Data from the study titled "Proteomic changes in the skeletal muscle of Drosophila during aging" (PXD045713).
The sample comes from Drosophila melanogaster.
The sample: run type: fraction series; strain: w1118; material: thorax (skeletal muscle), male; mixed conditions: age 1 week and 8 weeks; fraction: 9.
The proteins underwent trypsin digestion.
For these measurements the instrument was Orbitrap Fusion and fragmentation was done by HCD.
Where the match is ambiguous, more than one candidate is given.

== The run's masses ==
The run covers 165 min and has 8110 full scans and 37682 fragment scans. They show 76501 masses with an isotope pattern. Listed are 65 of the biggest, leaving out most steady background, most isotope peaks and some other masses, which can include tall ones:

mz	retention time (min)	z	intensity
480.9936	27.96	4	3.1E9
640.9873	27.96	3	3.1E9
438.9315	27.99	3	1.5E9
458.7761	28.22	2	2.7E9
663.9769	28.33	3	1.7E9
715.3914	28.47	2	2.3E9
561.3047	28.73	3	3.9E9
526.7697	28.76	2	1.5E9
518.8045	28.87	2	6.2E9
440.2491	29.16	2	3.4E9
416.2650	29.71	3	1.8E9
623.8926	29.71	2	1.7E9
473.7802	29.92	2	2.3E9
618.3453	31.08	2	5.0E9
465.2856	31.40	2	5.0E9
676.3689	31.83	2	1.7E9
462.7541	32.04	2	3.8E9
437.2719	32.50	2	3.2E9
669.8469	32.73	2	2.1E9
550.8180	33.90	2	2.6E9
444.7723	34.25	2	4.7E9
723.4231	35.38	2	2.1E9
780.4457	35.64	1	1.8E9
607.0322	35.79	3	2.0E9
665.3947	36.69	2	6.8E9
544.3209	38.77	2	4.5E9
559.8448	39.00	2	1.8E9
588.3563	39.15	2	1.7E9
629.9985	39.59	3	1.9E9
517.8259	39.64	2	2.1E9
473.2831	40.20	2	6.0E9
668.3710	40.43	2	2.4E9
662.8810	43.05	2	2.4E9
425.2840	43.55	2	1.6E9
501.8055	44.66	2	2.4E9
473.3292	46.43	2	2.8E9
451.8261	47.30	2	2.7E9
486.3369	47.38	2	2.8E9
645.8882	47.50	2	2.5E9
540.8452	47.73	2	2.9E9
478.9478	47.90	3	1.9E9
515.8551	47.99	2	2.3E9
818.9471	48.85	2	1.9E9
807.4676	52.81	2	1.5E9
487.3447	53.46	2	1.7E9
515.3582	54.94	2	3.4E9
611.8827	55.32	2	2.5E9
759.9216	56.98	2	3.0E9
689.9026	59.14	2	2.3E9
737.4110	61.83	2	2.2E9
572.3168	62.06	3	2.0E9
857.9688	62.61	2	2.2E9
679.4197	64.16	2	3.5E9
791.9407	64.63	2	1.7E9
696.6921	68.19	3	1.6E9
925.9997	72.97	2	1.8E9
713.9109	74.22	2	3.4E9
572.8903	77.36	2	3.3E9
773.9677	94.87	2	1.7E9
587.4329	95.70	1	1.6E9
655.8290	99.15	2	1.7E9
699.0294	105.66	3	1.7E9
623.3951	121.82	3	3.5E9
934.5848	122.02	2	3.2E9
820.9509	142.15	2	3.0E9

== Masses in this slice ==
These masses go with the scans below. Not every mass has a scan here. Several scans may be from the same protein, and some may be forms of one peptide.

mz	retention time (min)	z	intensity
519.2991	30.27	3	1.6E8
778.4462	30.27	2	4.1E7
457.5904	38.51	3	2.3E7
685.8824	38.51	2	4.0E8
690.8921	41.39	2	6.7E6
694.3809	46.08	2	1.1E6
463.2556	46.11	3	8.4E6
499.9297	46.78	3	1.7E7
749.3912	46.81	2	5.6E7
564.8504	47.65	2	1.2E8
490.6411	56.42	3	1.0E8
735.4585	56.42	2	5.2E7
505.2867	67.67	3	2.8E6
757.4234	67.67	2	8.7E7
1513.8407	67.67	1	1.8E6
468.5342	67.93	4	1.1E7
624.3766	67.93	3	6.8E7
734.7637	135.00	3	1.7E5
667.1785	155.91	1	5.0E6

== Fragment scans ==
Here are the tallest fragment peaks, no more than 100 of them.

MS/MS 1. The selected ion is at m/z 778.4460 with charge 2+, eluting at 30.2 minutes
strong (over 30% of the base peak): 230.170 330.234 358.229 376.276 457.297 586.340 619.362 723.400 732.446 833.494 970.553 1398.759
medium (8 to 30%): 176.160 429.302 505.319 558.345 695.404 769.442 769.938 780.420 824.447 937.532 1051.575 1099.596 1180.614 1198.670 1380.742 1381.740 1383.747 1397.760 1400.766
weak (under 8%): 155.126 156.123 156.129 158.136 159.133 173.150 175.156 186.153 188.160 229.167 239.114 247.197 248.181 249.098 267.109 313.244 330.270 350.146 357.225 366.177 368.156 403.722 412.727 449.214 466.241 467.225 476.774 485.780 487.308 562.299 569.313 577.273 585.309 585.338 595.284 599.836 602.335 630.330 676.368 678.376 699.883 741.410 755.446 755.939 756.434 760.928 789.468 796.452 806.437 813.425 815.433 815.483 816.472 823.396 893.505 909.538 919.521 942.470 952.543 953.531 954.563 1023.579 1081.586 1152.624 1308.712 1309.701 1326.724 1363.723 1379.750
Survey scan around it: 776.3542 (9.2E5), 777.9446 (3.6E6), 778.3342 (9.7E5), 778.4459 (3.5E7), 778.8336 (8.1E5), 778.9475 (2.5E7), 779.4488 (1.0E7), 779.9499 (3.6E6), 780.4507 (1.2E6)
Best match: [TMT6plex]-QVEHTLNEK[TMT6plex]
Confidence in the match: 99%
Protein: cAMP-dependent protein kinase catalytic subunit 1 (Pka-C1, P12370)
Assignments: 376.276 -> y1, 505.319 -> y2, 619.362 -> y3, 732.446 -> y4, 833.494 -> y5, 970.553 -> y6, 485.780 -> y6^2, 1099.596 -> y7, 1198.670 -> y8, 599.836 -> y8^2, 358.229 -> b1, 457.297 -> b2, 586.340 -> b3, 723.400 -> b4, 824.447 -> b5, 412.727 -> b5^2, 937.532 -> b6, 1051.575 -> b7, 1180.614 -> b8, 487.308 -> y2-H2O, 602.335 -> y3-NH3, 815.483 -> y5-H2O, 816.472 -> y5-NH3, 952.543 -> y6-H2O, 953.531 -> y6-NH3, 476.774 -> y6-H2O^2, 1081.586 -> y7-H2O, 569.313 -> b3-NH3, 806.437 -> b5-H2O, 403.722 -> b5-H2O^2, 919.521 -> b6-H2O, 330.234 -> a1, 429.302 -> a2, 558.345 -> a3, 695.404 -> a4, 796.452 -> a5, 909.538 -> a6, 1023.579 -> a7, 1152.624 -> a8, 769.442 -> prec-H2O^2, 769.938 -> prec-NH3^2, 239.114 -> int(HT), 249.098 -> int(EH-H2O), 267.109 -> int(EH), 350.146 -> int(EHT-H2O), 366.177 -> int(VEH), 368.156 -> int(EHT), 466.241 -> int(HTLN), 467.225 -> int(VEHT), 230.170 -> whole tag

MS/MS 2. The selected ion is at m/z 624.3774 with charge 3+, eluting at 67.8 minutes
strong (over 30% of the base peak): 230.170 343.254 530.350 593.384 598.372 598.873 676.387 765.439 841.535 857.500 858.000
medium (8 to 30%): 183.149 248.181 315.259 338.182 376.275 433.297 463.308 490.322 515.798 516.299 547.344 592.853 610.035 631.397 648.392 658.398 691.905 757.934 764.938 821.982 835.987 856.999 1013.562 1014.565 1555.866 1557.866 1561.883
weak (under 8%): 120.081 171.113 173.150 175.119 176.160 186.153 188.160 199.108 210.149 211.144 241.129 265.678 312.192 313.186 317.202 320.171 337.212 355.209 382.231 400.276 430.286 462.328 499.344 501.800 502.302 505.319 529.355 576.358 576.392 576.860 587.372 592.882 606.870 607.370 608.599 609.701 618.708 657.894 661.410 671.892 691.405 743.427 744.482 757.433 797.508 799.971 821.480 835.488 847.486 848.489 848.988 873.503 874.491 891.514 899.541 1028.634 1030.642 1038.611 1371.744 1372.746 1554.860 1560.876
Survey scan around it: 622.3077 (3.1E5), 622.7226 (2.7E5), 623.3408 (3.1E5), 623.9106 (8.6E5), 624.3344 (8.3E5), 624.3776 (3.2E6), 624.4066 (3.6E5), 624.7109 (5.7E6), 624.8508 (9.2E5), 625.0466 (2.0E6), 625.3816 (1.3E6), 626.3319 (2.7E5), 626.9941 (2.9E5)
Best match: [TMT6plex]-LFGEPTRPITPGK[TMT6plex]
Confidence in the match: 99%
Protein: Microtubule-associated protein Jupiter (Jupiter, Q9I7K0)
Assignments: 376.275 -> y1, 433.297 -> y2, 530.350 -> y3, 265.678 -> y3^2, 631.397 -> y4, 744.482 -> y5, 841.535 -> y6, 598.372 -> y9^2, 691.405 -> y11^2, 764.938 -> y12^2, 343.254 -> b1, 490.322 -> b2, 547.344 -> b3, 676.387 -> b4, 874.491 -> b6, 515.798 -> b7^2, 1013.562 -> b7-NH3, 315.259 -> a1, 462.328 -> a2, 648.392 -> a4, 312.192 -> int(PIT), 355.209 -> int(PTR), 120.081 -> Imm-F, 230.170 -> whole tag, 516.299 -> b7^2 isotope, 598.873 -> y9^2 isotope, 1014.565 -> b7-NH3 isotope

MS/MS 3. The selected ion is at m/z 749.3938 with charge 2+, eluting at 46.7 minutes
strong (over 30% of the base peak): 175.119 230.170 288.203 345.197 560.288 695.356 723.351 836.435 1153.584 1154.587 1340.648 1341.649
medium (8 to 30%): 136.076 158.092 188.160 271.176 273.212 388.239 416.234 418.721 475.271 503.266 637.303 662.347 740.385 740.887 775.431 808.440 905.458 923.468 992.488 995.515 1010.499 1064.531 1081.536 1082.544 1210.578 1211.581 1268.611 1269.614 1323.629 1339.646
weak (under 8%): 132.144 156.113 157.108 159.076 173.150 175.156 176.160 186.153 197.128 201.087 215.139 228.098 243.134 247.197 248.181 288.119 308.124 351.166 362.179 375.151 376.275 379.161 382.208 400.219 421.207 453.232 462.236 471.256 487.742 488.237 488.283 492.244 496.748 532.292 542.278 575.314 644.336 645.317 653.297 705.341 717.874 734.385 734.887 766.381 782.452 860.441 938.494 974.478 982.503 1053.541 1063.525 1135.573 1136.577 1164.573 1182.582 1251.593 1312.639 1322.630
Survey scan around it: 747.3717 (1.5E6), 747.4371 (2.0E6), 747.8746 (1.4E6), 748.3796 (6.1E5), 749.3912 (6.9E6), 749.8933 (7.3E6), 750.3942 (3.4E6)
Best match: [TMT6plex]-DASGYISSAELR
Confidence in the match: 99%
Protein: Myosin-2 essential light chain (Mlc-c, P54357)
Assignments: 175.119 -> y1, 288.203 -> y2, 488.283 -> y4, 575.314 -> y5, 662.347 -> y6, 775.431 -> y7, 938.494 -> y8, 995.515 -> y9, 1082.544 -> y10, 1153.584 -> y11, 345.197 -> b1, 416.234 -> b2, 503.266 -> b3, 560.288 -> b4, 723.351 -> b5, 836.435 -> b6, 923.468 -> b7, 1010.499 -> b8, 1081.536 -> b9, 1210.578 -> b10, 157.108 -> y1-H2O, 158.092 -> y1-NH3, 271.176 -> y2-NH3, 400.219 -> y3-NH3, 471.256 -> y4-NH3, 644.336 -> y6-H2O, 645.317 -> y6-NH3, 1064.531 -> y10-H2O, 1135.573 -> y11-H2O, 542.278 -> b4-H2O, 705.341 -> b5-H2O, 905.458 -> b7-H2O, 992.488 -> b8-H2O, 1063.525 -> b9-H2O, 388.239 -> a2, 475.271 -> a3, 532.292 -> a4, 695.356 -> a5, 808.440 -> a6, 982.503 -> a8, 1053.541 -> a9, 1182.582 -> a10, 740.385 -> prec-H2O^2, 159.076 -> int(AS), 201.087 -> int(AE), 215.139 -> int(EL-CO), 243.134 -> int(EL), 288.119 -> int(SAE), 308.124 -> int(SGY), 375.151 -> int(SSAE), 379.161 -> int(ASGY), 421.207 -> int(SGYI), 136.076 -> Imm-Y, 230.170 -> whole tag, 740.887 -> prec-H2O^2 isotope, 1136.577 -> y11-H2O isotope, 1154.587 -> y11 isotope, 1211.581 -> b10 isotope

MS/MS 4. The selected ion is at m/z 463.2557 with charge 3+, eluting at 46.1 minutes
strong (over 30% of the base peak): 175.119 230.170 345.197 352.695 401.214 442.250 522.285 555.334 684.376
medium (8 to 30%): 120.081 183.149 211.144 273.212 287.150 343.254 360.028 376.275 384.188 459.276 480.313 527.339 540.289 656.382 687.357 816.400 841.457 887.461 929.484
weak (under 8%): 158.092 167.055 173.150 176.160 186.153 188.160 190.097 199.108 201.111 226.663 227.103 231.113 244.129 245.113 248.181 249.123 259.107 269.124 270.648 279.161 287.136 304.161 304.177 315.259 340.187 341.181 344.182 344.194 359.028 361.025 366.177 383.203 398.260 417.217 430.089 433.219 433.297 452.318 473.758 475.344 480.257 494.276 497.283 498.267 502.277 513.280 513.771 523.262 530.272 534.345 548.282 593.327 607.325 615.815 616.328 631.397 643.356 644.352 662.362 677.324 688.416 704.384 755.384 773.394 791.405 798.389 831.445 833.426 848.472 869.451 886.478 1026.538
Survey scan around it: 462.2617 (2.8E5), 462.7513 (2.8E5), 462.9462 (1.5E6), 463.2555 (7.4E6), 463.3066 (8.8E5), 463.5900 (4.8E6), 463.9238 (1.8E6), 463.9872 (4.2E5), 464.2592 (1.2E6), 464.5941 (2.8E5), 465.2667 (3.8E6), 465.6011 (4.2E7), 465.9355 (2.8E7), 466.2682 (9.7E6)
Best match: [TMT6plex]-DPLEFRPER
Confidence in the match: 99%
Protein: Probable cytochrome P450 305a1 (Cyp305a1, Q9VW43)
Assignments: 175.119 -> y1, 304.161 -> y2, 401.214 -> y3, 201.111 -> y3^2, 279.161 -> y4^2, 704.384 -> y5, 352.695 -> y5^2, 833.426 -> y6, 417.217 -> y6^2, 473.758 -> y7^2, 522.285 -> y8^2, 345.197 -> b1, 442.250 -> b2, 555.334 -> b3, 684.376 -> b4, 831.445 -> b5, 494.276 -> b6^2, 607.325 -> b8^2, 158.092 -> y1-NH3, 287.136 -> y2-NH3, 383.203 -> y3-H2O, 384.188 -> y3-NH3, 540.289 -> y4-NH3, 270.648 -> y4-NH3^2, 687.357 -> y5-NH3, 344.182 -> y5-NH3^2, 816.400 -> y6-NH3, 929.484 -> y7-NH3, 1026.538 -> y8-NH3, 513.280 -> y8-H2O^2, 513.771 -> y8-NH3^2, 527.339 -> a3, 656.382 -> a4, 183.149 -> int(PL-CO), 199.108 -> int(PE-CO), 211.144 -> int(PL), 227.103 -> int(PE), 304.177 -> int(FR), 340.187 -> int(PLE), 433.219 -> int(EFR), 530.272 -> int(EFRP), 643.356 -> int(PLEFR), 120.081 -> Imm-F, 230.170 -> whole tag

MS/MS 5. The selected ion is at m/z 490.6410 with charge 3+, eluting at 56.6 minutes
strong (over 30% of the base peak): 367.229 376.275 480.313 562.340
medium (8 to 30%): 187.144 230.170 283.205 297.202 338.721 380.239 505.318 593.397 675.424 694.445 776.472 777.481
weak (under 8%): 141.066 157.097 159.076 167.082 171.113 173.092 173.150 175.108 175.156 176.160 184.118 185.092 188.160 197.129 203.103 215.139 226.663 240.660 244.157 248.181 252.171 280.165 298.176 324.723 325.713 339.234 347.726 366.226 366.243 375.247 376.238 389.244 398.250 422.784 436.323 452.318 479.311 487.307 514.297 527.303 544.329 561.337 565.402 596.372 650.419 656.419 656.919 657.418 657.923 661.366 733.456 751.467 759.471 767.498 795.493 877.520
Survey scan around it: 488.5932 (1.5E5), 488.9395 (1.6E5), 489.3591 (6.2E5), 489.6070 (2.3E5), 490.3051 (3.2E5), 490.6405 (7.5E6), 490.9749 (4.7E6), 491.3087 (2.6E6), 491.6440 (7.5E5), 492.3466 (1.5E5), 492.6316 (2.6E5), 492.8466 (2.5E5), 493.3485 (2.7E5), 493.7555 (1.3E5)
Best match: [TMT6plex]-HLLTTLGEK[TMT6plex]
Confidence in the match: 99%
Protein: Myosin-2 essential light chain (Mlc-c, P54357)
Assignments: 376.275 -> y1, 505.318 -> y2, 562.340 -> y3, 675.424 -> y4, 776.472 -> y5, 877.520 -> y6, 367.229 -> b1, 184.118 -> b1^2, 480.313 -> b2, 240.660 -> b2^2, 593.397 -> b3, 297.202 -> b3^2, 694.445 -> b4, 347.726 -> b4^2, 795.493 -> b5, 398.250 -> b5^2, 487.307 -> y2-H2O, 244.157 -> y2-H2O^2, 544.329 -> y3-H2O, 657.418 -> y4-H2O, 338.721 -> b4-H2O^2, 777.481 -> b5-H2O, 389.244 -> b5-H2O^2, 339.234 -> a1, 452.318 -> a2, 565.402 -> a3, 767.498 -> a5, 171.113 -> int(LG), 175.108 -> int(TT-CO), 185.092 -> int(TT-H2O), 187.144 -> int(LT-CO), 197.129 -> int(LT-H2O), 203.103 -> int(TT), 215.139 -> int(LT), 230.170 -> whole tag

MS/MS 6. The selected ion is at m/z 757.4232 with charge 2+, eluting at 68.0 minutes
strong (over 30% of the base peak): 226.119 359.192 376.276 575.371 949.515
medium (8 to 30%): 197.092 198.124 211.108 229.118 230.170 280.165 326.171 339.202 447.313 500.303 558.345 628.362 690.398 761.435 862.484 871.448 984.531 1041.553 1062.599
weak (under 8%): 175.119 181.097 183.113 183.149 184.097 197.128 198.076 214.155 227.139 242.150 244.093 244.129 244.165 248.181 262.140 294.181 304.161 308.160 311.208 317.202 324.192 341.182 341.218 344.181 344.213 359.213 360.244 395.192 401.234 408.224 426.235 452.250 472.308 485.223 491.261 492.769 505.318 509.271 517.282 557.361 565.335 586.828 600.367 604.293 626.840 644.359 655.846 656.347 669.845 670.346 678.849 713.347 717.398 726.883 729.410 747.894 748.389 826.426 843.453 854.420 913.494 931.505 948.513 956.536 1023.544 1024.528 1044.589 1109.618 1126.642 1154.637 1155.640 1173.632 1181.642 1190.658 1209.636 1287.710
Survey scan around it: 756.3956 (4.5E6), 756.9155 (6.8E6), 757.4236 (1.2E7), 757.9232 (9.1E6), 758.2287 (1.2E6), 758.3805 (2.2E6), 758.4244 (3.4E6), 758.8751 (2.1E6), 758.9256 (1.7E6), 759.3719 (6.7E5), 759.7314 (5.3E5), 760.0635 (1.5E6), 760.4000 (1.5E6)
Best match: [Acetyl]-ALPQISTADQAK[TMT6plex]
Confidence in the match: 99%
Protein: Mitochondrial import inner membrane translocase subunit Tim10 (Tim10, Q9W2D6)
Assignments: 376.276 -> y1, 447.313 -> y2, 575.371 -> y3, 690.398 -> y4, 761.435 -> y5, 862.484 -> y6, 949.515 -> y7, 1062.599 -> y8, 1190.658 -> y9, 1287.710 -> y10, 644.359 -> y10^2, 227.139 -> b2, 324.192 -> b3, 452.250 -> b4, 565.335 -> b5, 557.361 -> y3-H2O, 558.345 -> y3-NH3, 931.505 -> y7-H2O, 1044.589 -> y8-H2O, 1173.632 -> y9-NH3, 586.828 -> y9-H2O^2, 339.202 -> int(LPQ), 426.235 -> int(PQIS), 230.170 -> whole tag

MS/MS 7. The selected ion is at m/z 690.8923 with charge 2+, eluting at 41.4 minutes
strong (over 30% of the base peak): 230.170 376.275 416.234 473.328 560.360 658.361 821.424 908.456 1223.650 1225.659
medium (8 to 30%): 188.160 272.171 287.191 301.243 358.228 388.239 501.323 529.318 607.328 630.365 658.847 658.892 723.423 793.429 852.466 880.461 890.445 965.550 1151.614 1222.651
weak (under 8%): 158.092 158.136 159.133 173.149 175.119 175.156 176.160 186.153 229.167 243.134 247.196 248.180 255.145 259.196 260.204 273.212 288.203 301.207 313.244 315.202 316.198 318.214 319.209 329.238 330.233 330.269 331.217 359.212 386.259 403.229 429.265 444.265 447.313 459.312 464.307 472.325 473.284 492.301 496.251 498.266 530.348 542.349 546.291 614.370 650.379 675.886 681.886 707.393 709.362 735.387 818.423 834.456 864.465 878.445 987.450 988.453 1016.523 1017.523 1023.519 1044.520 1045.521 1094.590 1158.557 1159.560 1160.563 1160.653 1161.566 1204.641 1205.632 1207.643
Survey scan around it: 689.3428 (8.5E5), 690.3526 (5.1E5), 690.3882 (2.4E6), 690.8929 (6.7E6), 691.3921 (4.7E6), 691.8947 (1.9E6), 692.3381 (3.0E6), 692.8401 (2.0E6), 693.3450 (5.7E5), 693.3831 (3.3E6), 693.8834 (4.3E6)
Best match: [TMT6plex]-GEIEYSPK[TMT6plex]
Confidence in the match: 99%
Protein: PITH domain-containing protein CG6153 (CG6153, Q9VK68)
Assignments: 376.275 -> y1, 473.328 -> y2, 560.360 -> y3, 723.423 -> y4, 852.466 -> y5, 965.550 -> y6, 1094.590 -> y7, 287.191 -> b1, 416.234 -> b2, 529.318 -> b3, 658.361 -> b4, 821.424 -> b5, 908.456 -> b6, 542.349 -> y3-H2O, 834.456 -> y5-H2O, 890.445 -> b6-H2O, 259.196 -> a1, 388.239 -> a2, 501.323 -> a3, 630.365 -> a4, 793.429 -> a5, 880.461 -> a6, 681.886 -> prec-H2O^2, 243.134 -> int(EI), 230.170 -> whole tag

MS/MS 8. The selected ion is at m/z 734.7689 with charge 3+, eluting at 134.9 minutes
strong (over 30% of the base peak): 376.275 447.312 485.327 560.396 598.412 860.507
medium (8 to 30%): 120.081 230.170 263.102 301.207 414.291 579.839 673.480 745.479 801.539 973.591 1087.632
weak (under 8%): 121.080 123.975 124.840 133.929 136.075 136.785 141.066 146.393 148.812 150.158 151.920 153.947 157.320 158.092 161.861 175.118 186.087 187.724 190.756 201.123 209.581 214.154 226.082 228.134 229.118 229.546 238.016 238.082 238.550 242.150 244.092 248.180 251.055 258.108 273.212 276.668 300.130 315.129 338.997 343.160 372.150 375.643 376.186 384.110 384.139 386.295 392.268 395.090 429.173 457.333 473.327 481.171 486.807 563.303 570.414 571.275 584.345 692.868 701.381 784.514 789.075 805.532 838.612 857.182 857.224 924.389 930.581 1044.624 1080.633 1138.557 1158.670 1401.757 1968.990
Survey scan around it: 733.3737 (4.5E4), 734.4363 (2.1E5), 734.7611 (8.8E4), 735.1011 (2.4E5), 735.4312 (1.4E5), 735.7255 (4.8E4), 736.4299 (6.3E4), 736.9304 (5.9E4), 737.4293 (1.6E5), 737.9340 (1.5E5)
Best match: [TMT6plex]-ALAIFDLNANEQLLAK[TMT6plex]
Confidence in the match: 99%
Protein: Fat body protein 2 (Dmel\CG4842, Q9VV47)
Assignments: 376.275 -> y1, 447.312 -> y2, 560.396 -> y3, 673.480 -> y4, 801.539 -> y5, 930.581 -> y6, 1044.624 -> y7, 301.207 -> b1, 414.291 -> b2, 485.327 -> b3, 598.412 -> b4, 745.479 -> b5, 860.507 -> b6, 973.591 -> b7, 1087.632 -> b8, 1158.670 -> b9, 1401.757 -> b11, 784.514 -> y5-NH3, 273.212 -> a1, 386.295 -> a2, 457.333 -> a3, 570.414 -> a4, 158.092 -> int(NA-CO), 186.087 -> int(NA), 201.123 -> int(DL-CO), 214.154 -> int(QL-CO), 226.082 -> int(NE-H2O), 228.134 -> int(LN), 229.118 -> int(DL), 242.150 -> int(QL), 244.092 -> int(NE), 258.108 -> int(EQ), 263.102 -> int(FD), 300.130 -> int(NAN), 315.129 -> int(ANE), 343.160 -> int(DLN), 372.150 -> int(NEQ), 376.186 -> int(IFD), 429.173 -> int(NANE), 120.081 -> Imm-F, 230.170 -> whole tag

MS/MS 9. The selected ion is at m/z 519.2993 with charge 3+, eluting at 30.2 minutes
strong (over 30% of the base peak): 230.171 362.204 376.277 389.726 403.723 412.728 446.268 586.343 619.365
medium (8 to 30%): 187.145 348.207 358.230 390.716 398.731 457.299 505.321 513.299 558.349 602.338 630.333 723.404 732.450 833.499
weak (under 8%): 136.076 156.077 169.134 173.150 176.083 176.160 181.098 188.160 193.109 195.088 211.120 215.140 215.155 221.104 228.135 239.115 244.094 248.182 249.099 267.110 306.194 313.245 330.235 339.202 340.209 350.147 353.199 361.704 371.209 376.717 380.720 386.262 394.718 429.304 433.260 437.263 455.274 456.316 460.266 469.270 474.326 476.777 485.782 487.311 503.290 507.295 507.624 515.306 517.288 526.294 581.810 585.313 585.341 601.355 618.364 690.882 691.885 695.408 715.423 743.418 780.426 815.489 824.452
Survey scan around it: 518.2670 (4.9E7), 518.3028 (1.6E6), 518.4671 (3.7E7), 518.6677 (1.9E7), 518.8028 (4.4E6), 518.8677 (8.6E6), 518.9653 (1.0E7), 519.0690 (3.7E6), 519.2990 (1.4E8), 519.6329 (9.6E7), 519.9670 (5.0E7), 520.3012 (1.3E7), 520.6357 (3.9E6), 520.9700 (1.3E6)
The same neutral mass as scan 1, in a different charge state and at about the same time. Shared peaks include scan 1's b5, b5^2, y1, y2, y3, y4, y5 and y6^2.
Best match: [TMT6plex]-QVEHTLNEK[TMT6plex]
Confidence in the match: 99%
Protein: cAMP-dependent protein kinase catalytic subunit 1 (Pka-C1, P12370)
Assignments: 376.277 -> y1, 505.321 -> y2, 619.365 -> y3, 732.450 -> y4, 833.499 -> y5, 485.782 -> y6^2, 358.230 -> b1, 457.299 -> b2, 586.343 -> b3, 723.404 -> b4, 362.204 -> b4^2, 824.452 -> b5, 412.728 -> b5^2, 469.270 -> b6^2, 526.294 -> b7^2, 487.311 -> y2-H2O, 601.355 -> y3-H2O, 602.338 -> y3-NH3, 715.423 -> y4-NH3, 815.489 -> y5-H2O, 476.777 -> y6-H2O^2, 353.199 -> b4-H2O^2, 403.723 -> b5-H2O^2, 460.266 -> b6-H2O^2, 517.288 -> b7-H2O^2, 581.810 -> b8-H2O^2, 330.235 -> a1, 429.304 -> a2, 558.349 -> a3, 695.408 -> a4, 513.299 -> prec-H2O^3, 187.145 -> int(TL-CO), 211.120 -> int(HT-CO), 215.140 -> int(TL), 221.104 -> int(HT-H2O), 228.135 -> int(LN), 239.115 -> int(HT), 244.094 -> int(NE), 249.099 -> int(EH-H2O), 267.110 -> int(EH), 230.171 -> whole tag

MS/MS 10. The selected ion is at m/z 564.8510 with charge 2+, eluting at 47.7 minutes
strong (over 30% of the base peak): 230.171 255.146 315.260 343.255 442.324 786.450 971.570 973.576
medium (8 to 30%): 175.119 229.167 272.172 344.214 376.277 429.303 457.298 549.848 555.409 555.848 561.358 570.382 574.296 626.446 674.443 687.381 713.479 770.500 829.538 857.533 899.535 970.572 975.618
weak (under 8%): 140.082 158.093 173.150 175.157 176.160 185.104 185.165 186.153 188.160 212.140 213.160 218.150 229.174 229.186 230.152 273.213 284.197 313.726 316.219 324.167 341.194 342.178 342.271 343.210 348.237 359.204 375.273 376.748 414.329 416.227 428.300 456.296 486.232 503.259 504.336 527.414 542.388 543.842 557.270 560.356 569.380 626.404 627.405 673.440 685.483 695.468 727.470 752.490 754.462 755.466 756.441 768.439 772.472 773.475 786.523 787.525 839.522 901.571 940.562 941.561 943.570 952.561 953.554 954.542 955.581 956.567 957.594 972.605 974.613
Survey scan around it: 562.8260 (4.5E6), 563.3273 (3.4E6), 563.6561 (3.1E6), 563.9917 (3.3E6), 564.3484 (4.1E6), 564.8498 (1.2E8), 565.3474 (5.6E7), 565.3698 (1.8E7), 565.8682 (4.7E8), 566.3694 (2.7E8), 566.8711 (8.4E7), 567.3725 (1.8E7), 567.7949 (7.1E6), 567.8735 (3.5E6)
Best match: [TMT6plex]-IVLASGSPR
Confidence in the match: 99%
Protein: Uncharacterized protein, isoform A (gh06087, Q86BM0)
Assignments: 175.119 -> y1, 272.172 -> y2, 359.204 -> y3, 416.227 -> y4, 503.259 -> y5, 574.296 -> y6, 687.381 -> y7, 786.450 -> y8, 343.255 -> b1, 442.324 -> b2, 555.409 -> b3, 626.446 -> b4, 713.479 -> b5, 770.500 -> b6, 857.533 -> b7, 158.093 -> y1-NH3, 255.146 -> y2-NH3, 341.194 -> y3-H2O, 342.178 -> y3-NH3, 486.232 -> y5-NH3, 557.270 -> y6-NH3, 768.439 -> y8-H2O, 695.468 -> b5-H2O, 752.490 -> b6-H2O, 839.522 -> b7-H2O, 315.260 -> a1, 414.329 -> a2, 527.414 -> a3, 685.483 -> a5, 829.538 -> a7, 555.848 -> prec-H2O^2, 185.165 -> int(VL-CO), 213.160 -> int(VL), 284.197 -> int(VLA), 230.171 -> whole tag

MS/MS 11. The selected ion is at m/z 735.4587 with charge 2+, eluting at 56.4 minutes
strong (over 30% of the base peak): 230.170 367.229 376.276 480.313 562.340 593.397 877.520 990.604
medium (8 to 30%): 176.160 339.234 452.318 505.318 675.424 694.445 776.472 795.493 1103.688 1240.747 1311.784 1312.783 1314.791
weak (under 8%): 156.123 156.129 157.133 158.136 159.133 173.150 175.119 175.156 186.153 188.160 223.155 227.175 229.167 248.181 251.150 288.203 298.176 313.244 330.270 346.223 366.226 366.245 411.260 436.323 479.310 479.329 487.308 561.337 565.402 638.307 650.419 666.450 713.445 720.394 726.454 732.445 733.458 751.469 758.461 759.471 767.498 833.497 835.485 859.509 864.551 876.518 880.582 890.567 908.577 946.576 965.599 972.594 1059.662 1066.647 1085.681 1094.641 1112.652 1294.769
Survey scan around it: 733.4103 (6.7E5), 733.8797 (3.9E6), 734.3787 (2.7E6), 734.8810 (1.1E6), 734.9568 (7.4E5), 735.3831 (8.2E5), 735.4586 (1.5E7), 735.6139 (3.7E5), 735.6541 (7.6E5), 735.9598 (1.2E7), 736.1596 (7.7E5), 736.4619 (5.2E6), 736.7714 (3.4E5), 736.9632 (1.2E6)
The same neutral mass as scan 5, at another charge and at about the same time. The peaks in common include scan 5's b4, b5, y1, y2, y3, y4, y5 and y6.
Best match: [TMT6plex]-HLLTTLGEK[TMT6plex]
Confidence in the match: 99%
Protein: Myosin-2 essential light chain (Mlc-c, P54357)
Assignments: 376.276 -> y1, 505.318 -> y2, 562.340 -> y3, 675.424 -> y4, 776.472 -> y5, 877.520 -> y6, 990.604 -> y7, 1103.688 -> y8, 367.229 -> b1, 480.313 -> b2, 593.397 -> b3, 694.445 -> b4, 795.493 -> b5, 908.577 -> b6, 965.599 -> b7, 1094.641 -> b8, 487.308 -> y2-H2O, 758.461 -> y5-H2O, 859.509 -> y6-H2O, 972.594 -> y7-H2O, 1085.681 -> y8-H2O, 890.567 -> b6-H2O, 339.234 -> a1, 452.318 -> a2, 565.402 -> a3, 666.450 -> a4, 767.498 -> a5, 880.582 -> a6, 1066.647 -> a8, 726.454 -> prec-H2O^2, 227.175 -> int(LL), 230.170 -> whole tag

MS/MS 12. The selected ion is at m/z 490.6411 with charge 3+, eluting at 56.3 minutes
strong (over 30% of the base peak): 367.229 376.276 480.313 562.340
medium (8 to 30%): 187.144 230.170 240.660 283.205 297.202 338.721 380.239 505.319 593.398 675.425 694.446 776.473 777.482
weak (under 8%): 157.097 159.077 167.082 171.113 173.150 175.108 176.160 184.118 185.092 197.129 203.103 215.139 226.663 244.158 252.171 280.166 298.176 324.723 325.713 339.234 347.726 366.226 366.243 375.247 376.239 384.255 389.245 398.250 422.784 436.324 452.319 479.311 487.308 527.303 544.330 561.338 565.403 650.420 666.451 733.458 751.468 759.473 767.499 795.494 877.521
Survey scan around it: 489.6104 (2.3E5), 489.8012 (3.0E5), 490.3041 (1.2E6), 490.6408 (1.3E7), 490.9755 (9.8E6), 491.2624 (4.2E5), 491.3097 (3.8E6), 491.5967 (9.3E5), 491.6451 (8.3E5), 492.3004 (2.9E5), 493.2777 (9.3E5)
Same precursor as scan 5 and at about the same time. The peaks in common include that scan's b5, b5^2, y1, y2, y3, y4, y5 and y6.
Best match: [TMT6plex]-HLLTTLGEK[TMT6plex]
Confidence in the match: 99%
Protein: Myosin-2 essential light chain (Mlc-c, P54357)
Assignments: 376.276 -> y1, 505.319 -> y2, 562.340 -> y3, 675.425 -> y4, 776.473 -> y5, 877.521 -> y6, 367.229 -> b1, 184.118 -> b1^2, 480.313 -> b2, 240.660 -> b2^2, 593.398 -> b3, 297.202 -> b3^2, 694.446 -> b4, 347.726 -> b4^2, 795.494 -> b5, 398.250 -> b5^2, 487.308 -> y2-H2O, 244.158 -> y2-H2O^2, 544.330 -> y3-H2O, 338.721 -> b4-H2O^2, 777.482 -> b5-H2O, 389.245 -> b5-H2O^2, 339.234 -> a1, 452.319 -> a2, 565.403 -> a3, 666.451 -> a4, 767.499 -> a5, 171.113 -> int(LG), 175.108 -> int(TT-CO), 185.092 -> int(TT-H2O), 187.144 -> int(LT-CO), 197.129 -> int(LT-H2O), 203.103 -> int(TT), 215.139 -> int(LT), 230.170 -> whole tag

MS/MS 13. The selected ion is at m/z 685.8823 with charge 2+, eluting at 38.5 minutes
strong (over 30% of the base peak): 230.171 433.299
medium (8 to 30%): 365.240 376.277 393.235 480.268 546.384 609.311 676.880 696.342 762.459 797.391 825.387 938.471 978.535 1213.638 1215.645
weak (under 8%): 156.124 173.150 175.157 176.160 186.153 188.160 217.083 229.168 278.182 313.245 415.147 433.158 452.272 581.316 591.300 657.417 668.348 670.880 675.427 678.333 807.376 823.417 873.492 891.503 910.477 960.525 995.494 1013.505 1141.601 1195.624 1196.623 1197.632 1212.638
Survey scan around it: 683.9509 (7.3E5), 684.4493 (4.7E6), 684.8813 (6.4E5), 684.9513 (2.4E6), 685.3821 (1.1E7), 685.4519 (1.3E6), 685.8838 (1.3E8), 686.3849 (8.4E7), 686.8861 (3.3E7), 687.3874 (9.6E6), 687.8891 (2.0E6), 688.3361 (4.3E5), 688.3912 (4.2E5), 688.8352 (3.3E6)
Best match: [TMT6plex]-YSESELGK[TMT6plex]
Confidence in the match: 99%
Protein: Mitochondrial import inner membrane translocase subunit Tim10 (Tim10, Q9W2D6)
Assignments: 376.277 -> y1, 433.299 -> y2, 546.384 -> y3, 675.427 -> y4, 762.459 -> y5, 891.503 -> y6, 978.535 -> y7, 393.235 -> b1, 480.268 -> b2, 609.311 -> b3, 696.342 -> b4, 825.387 -> b5, 938.471 -> b6, 995.494 -> b7, 657.417 -> y4-H2O, 873.492 -> y6-H2O, 960.525 -> y7-H2O, 591.300 -> b3-H2O, 678.333 -> b4-H2O, 807.376 -> b5-H2O, 365.240 -> a1, 452.272 -> a2, 581.316 -> a3, 668.348 -> a4, 797.391 -> a5, 910.477 -> a6, 676.880 -> prec-H2O^2, 217.083 -> int(SE), 433.158 -> int(SESE), 230.171 -> whole tag

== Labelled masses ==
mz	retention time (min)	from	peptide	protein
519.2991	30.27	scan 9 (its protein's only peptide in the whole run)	[TMT6plex]-QVEHTLNEK[TMT6plex]	Pka-C1 (rests on one peptide)
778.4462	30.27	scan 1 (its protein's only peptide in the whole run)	[TMT6plex]-QVEHTLNEK[TMT6plex]	Pka-C1 (rests on one peptide)
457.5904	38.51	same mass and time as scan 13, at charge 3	[TMT6plex]-YSESELGK[TMT6plex]	Tim10
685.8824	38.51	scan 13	[TMT6plex]-YSESELGK[TMT6plex]	Tim10
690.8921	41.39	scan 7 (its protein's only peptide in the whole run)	[TMT6plex]-GEIEYSPK[TMT6plex]	CG6153 (rests on one peptide)
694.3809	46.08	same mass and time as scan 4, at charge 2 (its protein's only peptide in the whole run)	[TMT6plex]-DPLEFRPER	Cyp305a1 (rests on one peptide)
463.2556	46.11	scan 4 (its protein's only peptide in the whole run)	[TMT6plex]-DPLEFRPER	Cyp305a1 (rests on one peptide)
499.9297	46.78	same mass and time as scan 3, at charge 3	[TMT6plex]-DASGYISSAELR	Mlc-c
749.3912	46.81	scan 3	[TMT6plex]-DASGYISSAELR	Mlc-c
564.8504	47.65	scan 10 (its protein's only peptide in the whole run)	[TMT6plex]-IVLASGSPR	Uncharacterized protein, isoform A (Q86BM0) (rests on one peptide)
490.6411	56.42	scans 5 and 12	[TMT6plex]-HLLTTLGEK[TMT6plex]	Mlc-c
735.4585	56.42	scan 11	[TMT6plex]-HLLTTLGEK[TMT6plex]	Mlc-c
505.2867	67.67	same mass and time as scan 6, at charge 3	[Acetyl]-ALPQISTADQAK[TMT6plex]	Tim10
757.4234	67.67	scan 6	[Acetyl]-ALPQISTADQAK[TMT6plex]	Tim10
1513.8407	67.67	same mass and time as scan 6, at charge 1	[Acetyl]-ALPQISTADQAK[TMT6plex]	Tim10
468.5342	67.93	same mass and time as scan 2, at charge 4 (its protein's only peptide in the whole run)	[TMT6plex]-LFGEPTRPITPGK[TMT6plex]	Jupiter (rests on one peptide)
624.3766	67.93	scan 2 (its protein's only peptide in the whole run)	[TMT6plex]-LFGEPTRPITPGK[TMT6plex]	Jupiter (rests on one peptide)
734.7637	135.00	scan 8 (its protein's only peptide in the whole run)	[TMT6plex]-ALAIFDLNANEQLLAK[TMT6plex]	Fat body protein 2 (Q9VV47) (rests on one peptide)
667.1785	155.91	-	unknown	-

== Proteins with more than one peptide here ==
- Scans 3, 5, 11 and 12: 2 peptides of Myosin-2 essential light chain (Mlc-c, P54357). These scans cover residues 95-115 of its 147 residues.
- Scans 6 and 13: 2 peptides of Mitochondrial import inner membrane translocase subunit Tim10 (Tim10, Q9W2D6). These scans cover residues 2-13 and 45-52 of its 92 residues.